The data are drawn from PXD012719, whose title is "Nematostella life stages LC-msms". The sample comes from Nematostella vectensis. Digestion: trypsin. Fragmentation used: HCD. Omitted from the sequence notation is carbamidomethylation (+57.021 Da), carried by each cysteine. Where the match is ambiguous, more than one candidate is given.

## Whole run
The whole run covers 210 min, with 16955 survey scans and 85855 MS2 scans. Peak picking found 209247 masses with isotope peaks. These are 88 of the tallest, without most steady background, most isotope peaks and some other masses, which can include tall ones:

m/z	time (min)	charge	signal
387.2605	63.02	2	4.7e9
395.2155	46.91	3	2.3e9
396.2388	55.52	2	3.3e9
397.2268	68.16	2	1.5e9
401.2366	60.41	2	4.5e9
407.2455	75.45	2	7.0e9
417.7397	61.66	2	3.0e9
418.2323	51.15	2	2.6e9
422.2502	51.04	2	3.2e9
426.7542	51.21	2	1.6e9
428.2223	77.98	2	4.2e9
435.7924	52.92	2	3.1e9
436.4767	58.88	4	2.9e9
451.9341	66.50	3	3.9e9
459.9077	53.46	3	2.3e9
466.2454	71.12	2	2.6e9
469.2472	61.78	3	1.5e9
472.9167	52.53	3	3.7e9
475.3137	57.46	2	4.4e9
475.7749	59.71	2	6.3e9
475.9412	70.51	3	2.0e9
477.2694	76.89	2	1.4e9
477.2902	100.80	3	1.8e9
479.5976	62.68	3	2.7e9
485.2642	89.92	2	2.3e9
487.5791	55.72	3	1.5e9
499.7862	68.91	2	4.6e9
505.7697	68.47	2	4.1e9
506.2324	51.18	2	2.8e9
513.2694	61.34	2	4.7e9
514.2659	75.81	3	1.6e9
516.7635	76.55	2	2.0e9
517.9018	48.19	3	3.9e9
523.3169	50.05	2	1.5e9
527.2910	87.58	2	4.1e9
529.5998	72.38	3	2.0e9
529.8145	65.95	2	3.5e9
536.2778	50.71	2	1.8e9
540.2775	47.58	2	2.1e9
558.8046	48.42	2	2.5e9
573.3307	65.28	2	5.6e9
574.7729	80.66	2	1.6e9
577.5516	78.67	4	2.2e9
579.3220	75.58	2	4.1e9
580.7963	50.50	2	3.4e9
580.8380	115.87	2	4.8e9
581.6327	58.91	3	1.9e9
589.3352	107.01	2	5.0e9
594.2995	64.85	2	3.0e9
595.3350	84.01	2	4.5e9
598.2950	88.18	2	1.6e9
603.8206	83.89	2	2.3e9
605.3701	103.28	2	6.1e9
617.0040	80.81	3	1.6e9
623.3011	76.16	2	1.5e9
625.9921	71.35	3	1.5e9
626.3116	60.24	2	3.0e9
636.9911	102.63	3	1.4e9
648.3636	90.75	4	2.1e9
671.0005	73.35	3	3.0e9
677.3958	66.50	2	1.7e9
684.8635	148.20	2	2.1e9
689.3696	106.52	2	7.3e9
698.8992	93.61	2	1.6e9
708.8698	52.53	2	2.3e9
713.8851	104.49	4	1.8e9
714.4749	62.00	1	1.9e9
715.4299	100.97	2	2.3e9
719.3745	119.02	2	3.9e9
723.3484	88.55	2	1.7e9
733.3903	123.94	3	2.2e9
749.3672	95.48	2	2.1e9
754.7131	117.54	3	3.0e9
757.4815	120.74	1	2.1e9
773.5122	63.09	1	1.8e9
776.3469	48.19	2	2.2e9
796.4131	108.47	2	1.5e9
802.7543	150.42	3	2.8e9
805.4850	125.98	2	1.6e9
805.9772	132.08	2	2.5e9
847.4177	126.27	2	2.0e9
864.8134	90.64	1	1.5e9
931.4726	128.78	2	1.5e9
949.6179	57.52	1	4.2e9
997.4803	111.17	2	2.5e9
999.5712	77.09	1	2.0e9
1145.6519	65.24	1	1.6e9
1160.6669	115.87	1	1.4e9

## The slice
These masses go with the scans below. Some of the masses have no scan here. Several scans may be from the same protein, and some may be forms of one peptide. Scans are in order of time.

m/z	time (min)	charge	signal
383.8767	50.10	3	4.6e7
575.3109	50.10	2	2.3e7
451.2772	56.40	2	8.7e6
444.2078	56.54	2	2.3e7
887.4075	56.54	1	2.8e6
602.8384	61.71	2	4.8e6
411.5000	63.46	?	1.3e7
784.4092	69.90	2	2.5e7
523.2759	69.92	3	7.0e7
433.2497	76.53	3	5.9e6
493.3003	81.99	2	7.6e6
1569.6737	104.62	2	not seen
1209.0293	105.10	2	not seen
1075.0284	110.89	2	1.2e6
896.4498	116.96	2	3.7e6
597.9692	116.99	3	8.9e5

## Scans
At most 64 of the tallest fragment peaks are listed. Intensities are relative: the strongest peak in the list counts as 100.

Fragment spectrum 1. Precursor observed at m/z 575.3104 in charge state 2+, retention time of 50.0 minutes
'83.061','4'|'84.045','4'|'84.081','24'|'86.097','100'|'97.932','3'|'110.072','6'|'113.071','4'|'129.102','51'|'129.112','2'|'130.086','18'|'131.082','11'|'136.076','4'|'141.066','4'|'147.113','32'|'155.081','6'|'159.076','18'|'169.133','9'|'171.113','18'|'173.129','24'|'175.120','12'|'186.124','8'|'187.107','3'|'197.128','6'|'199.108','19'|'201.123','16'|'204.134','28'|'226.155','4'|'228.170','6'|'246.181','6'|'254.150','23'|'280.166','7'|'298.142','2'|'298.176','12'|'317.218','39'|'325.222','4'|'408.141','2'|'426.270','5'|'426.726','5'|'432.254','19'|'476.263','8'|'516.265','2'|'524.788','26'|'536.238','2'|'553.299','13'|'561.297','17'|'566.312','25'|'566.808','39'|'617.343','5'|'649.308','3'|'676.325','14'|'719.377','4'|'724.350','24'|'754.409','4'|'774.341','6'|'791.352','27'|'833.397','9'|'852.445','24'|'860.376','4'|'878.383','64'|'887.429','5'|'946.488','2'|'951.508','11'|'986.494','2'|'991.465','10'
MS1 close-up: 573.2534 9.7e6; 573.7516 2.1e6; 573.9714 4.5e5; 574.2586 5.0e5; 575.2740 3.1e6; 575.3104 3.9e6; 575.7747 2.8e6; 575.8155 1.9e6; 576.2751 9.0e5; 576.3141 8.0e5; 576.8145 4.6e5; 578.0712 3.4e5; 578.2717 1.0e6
Ions assigned:
y1+ +K: 147.113
y2+ +G: 204.134
y3+ +L: 317.218
y6+ +YED: 724.350
y7+ +K: 852.445
y7++: 426.726
y8+ +V: 951.508
y8++: 476.263
y9++ +P: 524.788
b2+ +TP: 199.108
b3+ +V: 298.176
b4+ +K: 426.270
b7+ +YED: 833.397
b8+ +L: 946.488
y1-H2O+: 129.102
y1-NH3+: 130.086
y2-H2O+: 186.124
y2-NH3+: 187.107
b3-H2O+: 280.166
a2+: 171.113
precursor-H2O++: 566.312
int(PV-CO): 169.133
int(PV): 197.128
int(VK): 228.170
int(PVK): 325.222
int(YED): 408.141
int(KYED): 536.238
imm(E-H2O): 84.045
imm(K-NH3): 84.081
imm(L/I): 86.097
imm(Y): 136.076
Candidate peptides:
- TPVKYEDLGK [very strong]

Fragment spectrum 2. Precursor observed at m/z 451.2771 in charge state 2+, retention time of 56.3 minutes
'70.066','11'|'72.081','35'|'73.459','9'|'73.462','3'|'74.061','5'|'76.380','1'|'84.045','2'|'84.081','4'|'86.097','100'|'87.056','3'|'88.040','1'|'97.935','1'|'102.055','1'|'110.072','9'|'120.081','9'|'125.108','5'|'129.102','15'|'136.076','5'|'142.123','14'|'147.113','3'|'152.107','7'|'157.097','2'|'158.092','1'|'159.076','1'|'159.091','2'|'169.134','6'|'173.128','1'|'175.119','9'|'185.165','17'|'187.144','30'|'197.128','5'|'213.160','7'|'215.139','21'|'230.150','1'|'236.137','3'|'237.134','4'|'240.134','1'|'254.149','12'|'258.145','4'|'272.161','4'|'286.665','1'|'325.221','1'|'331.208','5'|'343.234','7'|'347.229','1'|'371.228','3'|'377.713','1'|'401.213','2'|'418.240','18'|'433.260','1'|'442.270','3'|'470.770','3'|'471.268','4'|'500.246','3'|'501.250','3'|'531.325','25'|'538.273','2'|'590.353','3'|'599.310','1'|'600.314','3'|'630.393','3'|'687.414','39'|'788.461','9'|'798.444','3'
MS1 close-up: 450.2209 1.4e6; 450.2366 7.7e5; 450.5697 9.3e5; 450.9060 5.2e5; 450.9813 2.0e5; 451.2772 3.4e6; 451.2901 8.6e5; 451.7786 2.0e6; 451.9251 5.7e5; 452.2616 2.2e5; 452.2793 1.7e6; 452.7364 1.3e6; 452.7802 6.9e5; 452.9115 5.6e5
Ions assigned:
y1+ +R: 175.119
y3+ +GV: 331.208
y4+ +S: 418.240
y5+ +I: 531.325
y6+ +V: 630.393
y7+ +G: 687.414
y8+ +T: 788.461
b2+ +LT: 215.139
b3+ +G: 272.161
b4+ +V: 371.228
y1-NH3+: 158.092
y4-NH3+: 401.213
b2-H2O+: 197.128
b3-H2O+: 254.149
a2+: 187.144
a4+: 343.234
precursor-H2O++: 442.270
int(GV-CO): 129.102
int(GV): 157.097
int(TG): 159.076
int(VI-CO): 185.165
int(VI): 213.160
int(TGV-H2O): 240.134
int(TGV): 258.145
imm(V): 72.081
imm(T): 74.061
imm(L/I): 86.097
Candidate peptides:
- LTGVISGVR [very strong]

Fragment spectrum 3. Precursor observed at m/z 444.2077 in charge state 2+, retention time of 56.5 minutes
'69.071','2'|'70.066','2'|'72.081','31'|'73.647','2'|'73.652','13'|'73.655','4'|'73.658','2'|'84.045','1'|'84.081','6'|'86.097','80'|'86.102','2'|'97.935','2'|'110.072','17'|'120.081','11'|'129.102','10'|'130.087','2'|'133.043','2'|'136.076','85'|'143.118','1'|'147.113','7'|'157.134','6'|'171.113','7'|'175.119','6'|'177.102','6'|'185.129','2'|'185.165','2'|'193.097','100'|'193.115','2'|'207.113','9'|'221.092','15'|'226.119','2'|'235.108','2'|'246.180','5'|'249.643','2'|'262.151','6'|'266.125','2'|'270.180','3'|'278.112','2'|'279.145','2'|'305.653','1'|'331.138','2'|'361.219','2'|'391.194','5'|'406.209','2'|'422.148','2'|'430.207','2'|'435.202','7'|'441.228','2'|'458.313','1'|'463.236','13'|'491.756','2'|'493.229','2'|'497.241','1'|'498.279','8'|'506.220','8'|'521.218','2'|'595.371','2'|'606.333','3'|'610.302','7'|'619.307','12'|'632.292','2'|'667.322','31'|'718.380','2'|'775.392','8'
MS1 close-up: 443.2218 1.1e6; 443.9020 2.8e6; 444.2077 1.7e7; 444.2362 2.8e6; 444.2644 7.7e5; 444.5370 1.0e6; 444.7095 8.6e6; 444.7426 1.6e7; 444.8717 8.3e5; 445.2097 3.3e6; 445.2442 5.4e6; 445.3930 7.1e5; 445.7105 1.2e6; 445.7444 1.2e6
Ions assigned:
y1+ +K: 147.113
y2+ +V: 246.180
y3+ +C: 406.209
y4+ +G: 463.236
y5+ +F: 610.302
y5++: 305.653
y6+ +G: 667.322
b2+ +GY: 221.092
b3+ +G: 278.112
y1-H2O+: 129.102
y1-NH3+: 130.087
a2+: 193.097
precursor-H2O++: 435.202
int(GFGC): 422.148
imm(V): 72.081
imm(K-NH3): 84.081
imm(F): 120.081
imm(C(cam)): 133.043
imm(Y): 136.076
Candidate peptides:
- GYGFGCVK [very strong]
Further peaks fit a co-eluting peptide: IGVLDESR (2+, m/z 444.74): b2+ 171.113, y1+ 175.119, y2+ 262.151, b3+ 270.180, y3+ 391.194, y4+ 506.220, y5+ 619.307, y7+ 775.392

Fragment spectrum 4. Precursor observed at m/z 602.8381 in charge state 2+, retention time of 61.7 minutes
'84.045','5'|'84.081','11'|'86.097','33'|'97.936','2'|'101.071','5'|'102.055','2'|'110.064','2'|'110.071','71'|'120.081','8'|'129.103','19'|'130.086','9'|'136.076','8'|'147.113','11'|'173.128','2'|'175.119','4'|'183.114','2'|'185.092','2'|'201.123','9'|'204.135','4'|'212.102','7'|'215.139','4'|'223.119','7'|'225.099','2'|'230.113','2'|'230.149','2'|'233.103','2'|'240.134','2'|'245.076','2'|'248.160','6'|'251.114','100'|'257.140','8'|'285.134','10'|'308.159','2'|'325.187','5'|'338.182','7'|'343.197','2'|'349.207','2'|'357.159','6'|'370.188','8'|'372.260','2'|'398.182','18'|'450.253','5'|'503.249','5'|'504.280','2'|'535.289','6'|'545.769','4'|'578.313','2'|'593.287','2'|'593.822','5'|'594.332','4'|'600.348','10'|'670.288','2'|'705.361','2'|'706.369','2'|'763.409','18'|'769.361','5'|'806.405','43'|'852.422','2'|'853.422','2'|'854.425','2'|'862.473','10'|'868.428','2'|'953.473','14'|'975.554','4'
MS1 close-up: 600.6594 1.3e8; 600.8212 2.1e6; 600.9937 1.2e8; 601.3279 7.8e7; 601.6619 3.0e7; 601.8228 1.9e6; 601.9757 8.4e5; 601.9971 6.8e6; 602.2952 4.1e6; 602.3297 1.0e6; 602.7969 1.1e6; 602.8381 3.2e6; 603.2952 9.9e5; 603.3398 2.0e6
Ions assigned:
y1+ +R: 175.119
y6+: 600.348
y8+ +VY: 862.473
y9+ +I: 975.554
b2+ +QT: 230.113
b3+ +I: 343.197
b7+: 763.409
b2-H2O+: 212.102
b3-H2O+: 325.187
a1+: 101.071
precursor-H2O++: 593.822
precursor-NH3++: 594.332
int(APA): 240.134
imm(Q-NH3): 84.045
imm(L/I): 86.097
imm(Y): 136.076
Candidate peptides:
- QTIVYSAPAVR [very strong]

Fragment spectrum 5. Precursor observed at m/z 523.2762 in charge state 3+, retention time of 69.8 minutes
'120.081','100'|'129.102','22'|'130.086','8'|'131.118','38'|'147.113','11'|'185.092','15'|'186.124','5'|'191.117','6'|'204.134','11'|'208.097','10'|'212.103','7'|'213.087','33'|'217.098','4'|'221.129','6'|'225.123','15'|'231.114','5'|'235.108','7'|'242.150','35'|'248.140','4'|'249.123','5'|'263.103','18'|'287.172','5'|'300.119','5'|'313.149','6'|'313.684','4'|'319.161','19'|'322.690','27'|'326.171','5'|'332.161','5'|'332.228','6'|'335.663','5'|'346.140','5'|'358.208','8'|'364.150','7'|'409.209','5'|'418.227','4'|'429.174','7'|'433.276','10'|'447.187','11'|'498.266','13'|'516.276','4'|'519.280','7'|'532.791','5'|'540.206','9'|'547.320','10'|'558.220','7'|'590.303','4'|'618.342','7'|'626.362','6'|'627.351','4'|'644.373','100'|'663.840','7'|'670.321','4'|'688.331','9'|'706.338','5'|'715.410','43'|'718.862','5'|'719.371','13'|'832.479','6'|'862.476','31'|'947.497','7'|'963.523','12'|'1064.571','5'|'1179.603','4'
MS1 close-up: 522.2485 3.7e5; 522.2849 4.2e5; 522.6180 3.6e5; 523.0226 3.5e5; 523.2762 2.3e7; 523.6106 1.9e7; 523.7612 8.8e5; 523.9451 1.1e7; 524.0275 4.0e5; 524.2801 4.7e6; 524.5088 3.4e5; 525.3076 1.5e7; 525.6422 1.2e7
Ions assigned:
y1+ +K: 147.113
y3+ +GK: 332.228
y4+ +T: 433.276
y5+ +N: 547.320
y6+ +P: 644.373
y6++: 322.690
y7+ +A: 715.410
y7++: 358.208
y8+ +F: 862.476
y9+ +T: 963.523
y10+ +T: 1064.571
y10++: 532.791
y11+ +D: 1179.603
y11++: 590.303
y12++ +F: 663.840
b2+ +LQ: 242.150
b6+: 706.338
y1-H2O+: 129.102
y1-NH3+: 130.086
y6-H2O+: 626.362
y6-NH3+: 627.351
y6-H2O++: 313.684
y13-H2O++: 718.862
b2-NH3+: 225.123
b6-H2O+: 688.331
int(GK): 186.124
int(PN): 212.103
int(TF-CO): 221.129
int(TF-H2O): 231.114
int(FD-CO): 235.108
int(TF): 249.123
int(FD): 263.103
int(TGK): 287.172
int(PNT): 313.149
int(FDT-H2O): 346.140
int(FDT): 364.150
int(PNTGK): 498.266
imm(F): 120.081
Candidate peptides:
- LQFDTTFAPNTGKK [very strong]

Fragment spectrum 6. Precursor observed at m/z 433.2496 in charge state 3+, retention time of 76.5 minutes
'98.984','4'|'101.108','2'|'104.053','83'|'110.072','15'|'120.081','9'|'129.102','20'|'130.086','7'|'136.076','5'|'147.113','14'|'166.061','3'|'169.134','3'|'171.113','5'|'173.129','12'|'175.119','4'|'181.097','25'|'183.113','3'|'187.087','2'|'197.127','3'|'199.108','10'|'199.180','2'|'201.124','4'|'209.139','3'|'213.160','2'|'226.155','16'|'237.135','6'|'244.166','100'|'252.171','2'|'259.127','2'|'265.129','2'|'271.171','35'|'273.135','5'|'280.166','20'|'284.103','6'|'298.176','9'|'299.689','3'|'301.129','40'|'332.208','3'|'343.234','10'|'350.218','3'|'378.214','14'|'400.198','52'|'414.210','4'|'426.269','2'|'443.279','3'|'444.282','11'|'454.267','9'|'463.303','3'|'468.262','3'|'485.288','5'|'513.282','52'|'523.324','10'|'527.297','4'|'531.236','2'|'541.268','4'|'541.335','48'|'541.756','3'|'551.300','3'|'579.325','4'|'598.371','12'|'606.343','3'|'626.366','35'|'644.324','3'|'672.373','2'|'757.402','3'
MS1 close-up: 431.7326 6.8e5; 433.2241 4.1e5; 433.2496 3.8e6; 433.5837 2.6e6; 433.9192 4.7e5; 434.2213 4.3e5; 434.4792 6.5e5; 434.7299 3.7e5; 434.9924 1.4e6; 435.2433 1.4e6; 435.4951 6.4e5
Ions assigned:
y1+ +K: 147.113
y2+ +P: 244.166
y3+ +V: 343.234
y4+ +T: 444.282
y5+ +P: 541.335
y5++: 271.171
y6+ +M: 672.373
b2+ +YH: 301.129
b3+ +V: 400.198
b4+ +L: 513.282
b5+ +I: 626.366
b6+ +M: 757.402
y1-H2O+: 129.102
y1-NH3+: 130.086
y2-H2O+: 226.155
y4-H2O+: 426.269
y5-H2O+: 523.324
a2+: 273.135
a4+: 485.288
a5+: 598.371
int(VP-CO): 169.134
int(PT-CO): 171.113
int(TV-CO): 173.129
int(PT-H2O): 181.097
int(TV-H2O): 183.113
int(VP): 197.127
int(PT): 199.108
int(TV): 201.124
int(HV-CO): 209.139
int(VL): 213.160
int(HV): 237.135
int(PTV-H2O): 280.166
int(PTV): 298.176
int(HVL): 350.218
int(HVLI): 463.303
imm(K): 101.108
imm(M): 104.053
imm(H): 110.072
imm(Y): 136.076
Candidate peptides:
- YHVLIMPTVPK [very strong]

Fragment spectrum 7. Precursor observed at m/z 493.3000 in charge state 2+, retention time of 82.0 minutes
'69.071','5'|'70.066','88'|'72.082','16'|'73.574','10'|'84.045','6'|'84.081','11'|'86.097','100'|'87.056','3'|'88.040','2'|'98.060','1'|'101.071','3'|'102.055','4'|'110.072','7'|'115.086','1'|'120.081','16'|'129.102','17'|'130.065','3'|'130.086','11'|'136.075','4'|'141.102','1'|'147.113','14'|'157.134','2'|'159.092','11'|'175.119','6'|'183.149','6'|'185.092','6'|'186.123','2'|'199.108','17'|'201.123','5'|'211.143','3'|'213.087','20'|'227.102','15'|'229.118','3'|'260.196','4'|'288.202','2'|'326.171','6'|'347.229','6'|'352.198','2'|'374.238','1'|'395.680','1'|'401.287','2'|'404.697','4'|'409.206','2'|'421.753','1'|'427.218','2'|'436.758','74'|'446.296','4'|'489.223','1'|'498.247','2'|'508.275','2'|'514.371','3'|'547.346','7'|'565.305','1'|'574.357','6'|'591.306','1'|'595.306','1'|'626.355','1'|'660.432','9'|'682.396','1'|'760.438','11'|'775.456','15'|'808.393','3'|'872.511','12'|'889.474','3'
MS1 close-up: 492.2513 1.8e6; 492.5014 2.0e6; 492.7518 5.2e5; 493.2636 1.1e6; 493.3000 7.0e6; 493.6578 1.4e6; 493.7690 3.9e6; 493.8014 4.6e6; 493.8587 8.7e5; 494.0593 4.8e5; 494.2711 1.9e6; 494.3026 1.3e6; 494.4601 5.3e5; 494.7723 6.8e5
Ions assigned:
y1+ +K: 147.113
y2+ +I: 260.196
y3+ +S: 347.229
y4+ +V: 446.296
y5+ +T: 547.346
y6+ +I: 660.432
y7+ +D: 775.456
y8+ +P: 872.511
y8++: 436.758
b2+ +IP: 211.143
b3+ +D: 326.171
y1-H2O+: 129.102
y1-NH3+: 130.086
a2+: 183.149
int(PD-CO): 185.092
int(TV): 201.123
int(PD): 213.087
int(DI): 229.118
int(PDIT): 427.218
imm(P): 70.066
imm(V): 72.082
imm(K-NH3): 84.081
imm(L/I): 86.097
imm(D): 88.040
Candidate peptides:
- IPDITVSIK [very strong]

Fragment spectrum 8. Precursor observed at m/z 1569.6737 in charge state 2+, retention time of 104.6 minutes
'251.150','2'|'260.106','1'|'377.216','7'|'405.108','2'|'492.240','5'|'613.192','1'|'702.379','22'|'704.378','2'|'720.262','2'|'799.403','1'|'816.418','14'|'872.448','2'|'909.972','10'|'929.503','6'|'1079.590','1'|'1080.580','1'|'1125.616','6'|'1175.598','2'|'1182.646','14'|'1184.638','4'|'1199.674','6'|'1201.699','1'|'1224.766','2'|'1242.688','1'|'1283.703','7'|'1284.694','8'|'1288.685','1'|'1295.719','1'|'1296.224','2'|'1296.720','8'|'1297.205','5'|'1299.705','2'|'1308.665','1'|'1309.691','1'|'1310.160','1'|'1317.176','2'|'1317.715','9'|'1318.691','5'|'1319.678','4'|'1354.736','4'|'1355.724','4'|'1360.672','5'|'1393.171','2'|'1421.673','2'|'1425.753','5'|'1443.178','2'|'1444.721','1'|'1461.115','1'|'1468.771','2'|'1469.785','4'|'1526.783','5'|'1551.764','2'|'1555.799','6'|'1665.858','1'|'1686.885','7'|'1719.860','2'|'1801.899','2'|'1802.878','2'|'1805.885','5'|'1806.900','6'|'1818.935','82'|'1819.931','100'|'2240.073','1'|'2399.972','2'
Ions assigned:
y3+ +TTR: 377.216
y4+ +D: 492.240
y6+ +PL: 702.379
y7+ +N: 816.418
y8+ +L: 929.503
y10+ +PV: 1125.616
y11+ +G: 1182.646
y12+ +T: 1283.703
y13+ +A: 1354.736
y14+ +N: 1468.771
y15+ +S: 1555.799
y17+ +SY: 1805.885
y7-NH3+: 799.403
b6-H2O+: 720.262
int(CED): 405.108
y14+ M+1: 1469.785
y17+ M+1: 1806.900
Candidate peptides:
- SVCEDFCCSGESYSNATGPVLNPLDTTR as its M+2 isotope [strong]

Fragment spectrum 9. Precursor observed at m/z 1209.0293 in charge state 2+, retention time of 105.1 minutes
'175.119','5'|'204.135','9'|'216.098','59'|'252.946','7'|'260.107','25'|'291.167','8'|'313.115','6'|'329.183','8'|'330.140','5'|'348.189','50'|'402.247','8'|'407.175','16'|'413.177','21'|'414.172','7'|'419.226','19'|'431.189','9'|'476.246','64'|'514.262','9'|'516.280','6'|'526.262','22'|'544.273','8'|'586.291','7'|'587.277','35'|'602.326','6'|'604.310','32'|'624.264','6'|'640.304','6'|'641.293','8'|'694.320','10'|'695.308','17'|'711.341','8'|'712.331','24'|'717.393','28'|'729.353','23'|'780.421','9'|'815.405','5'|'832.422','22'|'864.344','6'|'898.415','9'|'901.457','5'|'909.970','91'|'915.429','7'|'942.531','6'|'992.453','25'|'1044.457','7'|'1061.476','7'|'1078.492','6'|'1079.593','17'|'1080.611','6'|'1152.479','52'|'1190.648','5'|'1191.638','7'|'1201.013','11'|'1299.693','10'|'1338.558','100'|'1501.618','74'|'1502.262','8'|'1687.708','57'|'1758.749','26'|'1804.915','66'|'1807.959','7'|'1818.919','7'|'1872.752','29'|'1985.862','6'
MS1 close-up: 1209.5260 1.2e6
Ions assigned:
y2+ +GK: 204.135
y3+ +S: 291.167
y4+ +G: 348.189
y5+ +A: 419.226
y6+ +G: 476.246
y7+ +Q: 604.310
y8+ +I: 717.393
y9+ +D: 832.422
y10+ +C: 992.453
y11+ +C: 1152.479
y12+ +W: 1338.558
y13+ +Y: 1501.618
y14+ +W: 1687.708
y15+ +A: 1758.749
y16+ +N: 1872.752
y17+ +L: 1985.862
b2+ +SQ: 216.098
b3+ +N: 330.140
b4+ +T: 431.189
b5+ +L: 544.273
b7+ +NA: 729.353
b8+ +W: 915.429
b9+ +Y: 1078.492
y7-H2O+: 586.291
y7-NH3+: 587.277
y9-NH3+: 815.405
b3-NH3+: 313.115
b4-H2O+: 413.177
b5-H2O+: 526.262
b6-H2O+: 640.304
b6-NH3+: 641.293
b7-H2O+: 711.341
b7-NH3+: 712.331
b8-NH3+: 898.415
b9-NH3+: 1061.476
a5+: 516.280
int(NTL): 329.183
Candidate peptides:
- SQNTLNAWYWCCDIQGAGSGK as its M+1 isotope [very strong]

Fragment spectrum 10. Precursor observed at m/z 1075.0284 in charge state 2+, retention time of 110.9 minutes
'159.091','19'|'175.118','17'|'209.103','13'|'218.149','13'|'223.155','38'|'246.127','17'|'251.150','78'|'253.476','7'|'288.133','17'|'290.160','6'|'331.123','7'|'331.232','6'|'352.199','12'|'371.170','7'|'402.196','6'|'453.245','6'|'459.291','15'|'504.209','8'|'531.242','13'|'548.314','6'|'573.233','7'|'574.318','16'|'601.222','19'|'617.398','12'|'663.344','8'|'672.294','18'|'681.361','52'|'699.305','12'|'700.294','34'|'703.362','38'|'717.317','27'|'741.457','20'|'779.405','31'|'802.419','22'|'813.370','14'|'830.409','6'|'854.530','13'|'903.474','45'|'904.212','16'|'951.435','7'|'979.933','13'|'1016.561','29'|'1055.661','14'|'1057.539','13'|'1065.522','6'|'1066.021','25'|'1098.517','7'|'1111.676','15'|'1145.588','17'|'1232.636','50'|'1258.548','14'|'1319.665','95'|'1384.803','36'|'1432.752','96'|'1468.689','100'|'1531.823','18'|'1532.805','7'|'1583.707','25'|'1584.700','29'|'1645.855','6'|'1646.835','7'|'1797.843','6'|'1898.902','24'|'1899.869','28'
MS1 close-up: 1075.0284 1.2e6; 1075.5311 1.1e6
Ions assigned:
y2+ +AK: 218.149
y3+ +I: 331.232
y4+ +Q: 459.291
y5+ +D: 574.318
y6+ +E: 703.362
y7+ +V: 802.419
y8+ +T: 903.474
y9+ +I: 1016.561
y10+ +E: 1145.588
y11+ +S: 1232.636
y12+ +S: 1319.665
y13+ +L: 1432.752
y14+ +V: 1531.823
y15+ +N: 1645.855
b2+ +WT: 288.133
b4+ +TD: 504.209
b6+ +NV: 717.317
b7+ +L: 830.409
b3-H2O+: 371.170
b5-NH3+: 601.222
b6-H2O+: 699.305
b6-NH3+: 700.294
b7-NH3+: 813.370
precursor-H2O++: 1066.021
int(TDN): 331.123
imm(W): 159.091
Candidate peptides:
- WTTDNVLSSEITVEDQIAK [strong]

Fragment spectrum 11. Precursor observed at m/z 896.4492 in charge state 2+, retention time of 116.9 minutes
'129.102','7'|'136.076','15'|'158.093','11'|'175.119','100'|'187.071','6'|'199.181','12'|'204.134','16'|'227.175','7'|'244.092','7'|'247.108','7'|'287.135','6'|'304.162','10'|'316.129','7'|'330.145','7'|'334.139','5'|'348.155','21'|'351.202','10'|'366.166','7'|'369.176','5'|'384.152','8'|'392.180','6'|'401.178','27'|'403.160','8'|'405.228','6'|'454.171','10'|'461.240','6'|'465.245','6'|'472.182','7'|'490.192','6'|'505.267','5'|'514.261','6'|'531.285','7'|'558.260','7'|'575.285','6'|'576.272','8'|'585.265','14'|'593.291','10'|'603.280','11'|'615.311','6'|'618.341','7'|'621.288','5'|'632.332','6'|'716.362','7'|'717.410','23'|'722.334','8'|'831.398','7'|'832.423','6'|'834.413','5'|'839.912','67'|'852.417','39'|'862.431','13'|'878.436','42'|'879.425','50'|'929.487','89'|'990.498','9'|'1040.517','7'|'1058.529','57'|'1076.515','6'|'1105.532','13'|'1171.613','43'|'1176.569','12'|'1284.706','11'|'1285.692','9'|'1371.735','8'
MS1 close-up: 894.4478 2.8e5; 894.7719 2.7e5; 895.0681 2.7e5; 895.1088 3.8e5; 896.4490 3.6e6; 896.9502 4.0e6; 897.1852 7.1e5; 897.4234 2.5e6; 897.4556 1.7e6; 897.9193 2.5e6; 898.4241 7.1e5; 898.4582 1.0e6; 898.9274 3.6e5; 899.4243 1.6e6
Ions assigned:
y1+ +R: 175.119
y3+ +MV: 405.228
y5+ +NV: 618.341
y6+ +V: 717.410
y8+ +PD: 929.487
y8++: 465.245
y9+ +E: 1058.529
y10+ +I: 1171.613
y11+ +L: 1284.706
y12+ +S: 1371.735
b2+ +EG: 187.071
b3+ +F: 334.139
b6+ +SSL: 621.288
y1-NH3+: 158.093
y9-H2O+: 1040.517
b3-H2O+: 316.129
b4-H2O+: 403.160
b5-H2O+: 490.192
b6-H2O+: 603.280
b7-H2O+: 716.362
a6+: 593.291
int(LI-CO): 199.181
int(LI): 227.175
Candidate peptides:
- EGFSSLIEPDVNVMVR [very strong]

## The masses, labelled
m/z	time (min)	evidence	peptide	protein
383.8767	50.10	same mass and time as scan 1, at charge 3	TPVKYEDLGK	Voltage-dependent anion-selective channel protein 2 (A7SWS9)
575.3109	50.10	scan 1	TPVKYEDLGK	Voltage-dependent anion-selective channel protein 2 (A7SWS9)
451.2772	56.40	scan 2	LTGVISGVR	Amidase domain-containing protein (A7SDJ7)
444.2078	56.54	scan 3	GYGFGCVK	Voltage-dependent anion-selective channel protein 2 (A7SWS9)
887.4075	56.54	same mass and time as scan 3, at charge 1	GYGFGCVK	Voltage-dependent anion-selective channel protein 2 (A7SWS9)
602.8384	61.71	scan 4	QTIVYSAPAVR	Amidase domain-containing protein (A7SDJ7)
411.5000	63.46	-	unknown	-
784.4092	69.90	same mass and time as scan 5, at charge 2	LQFDTTFAPNTGKK	Voltage-dependent anion-selective channel protein 2 (A7SWS9)
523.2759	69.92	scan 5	LQFDTTFAPNTGKK	Voltage-dependent anion-selective channel protein 2 (A7SWS9)
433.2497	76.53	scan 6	YHVLIMPTVPK	Amidase domain-containing protein (A7SDJ7)
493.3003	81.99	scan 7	IPDITVSIK	Amidase domain-containing protein (A7SDJ7)
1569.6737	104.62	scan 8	SVCEDFCCSGESYSNATGPVLNPLDTTR as its M+2 isotope	Amidase domain-containing protein (A7SDJ7)
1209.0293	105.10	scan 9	SQNTLNAWYWCCDIQGAGSGK as its M+1 isotope	Amidase domain-containing protein (A7SDJ7)
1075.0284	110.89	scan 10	WTTDNVLSSEITVEDQIAK	Voltage-dependent anion-selective channel protein 2 (A7SWS9)
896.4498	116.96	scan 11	EGFSSLIEPDVNVMVR	Amidase domain-containing protein (A7SDJ7)
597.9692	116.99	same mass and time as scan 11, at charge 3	EGFSSLIEPDVNVMVR	Amidase domain-containing protein (A7SDJ7)

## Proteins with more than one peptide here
- Scans 1, 3, 5 and 10: 4 peptides of Voltage-dependent anion-selective channel protein 2 (NEMVEDRAFT_v1g194326, A7SWS9). These scans cover residues 4-13, 22-29, 76-94 and 98-111 of its 284 residues.
- Scans 2, 4, 6, 7, 8, 9 and 11: 7 peptides of Amidase domain-containing protein (NEMVEDRAFT_v1g188563, A7SDJ7). These scans cover residues 16-26, 90-110, 162-189, 296-304, 310-325, 387-397 and 402-410 of its 476 residues.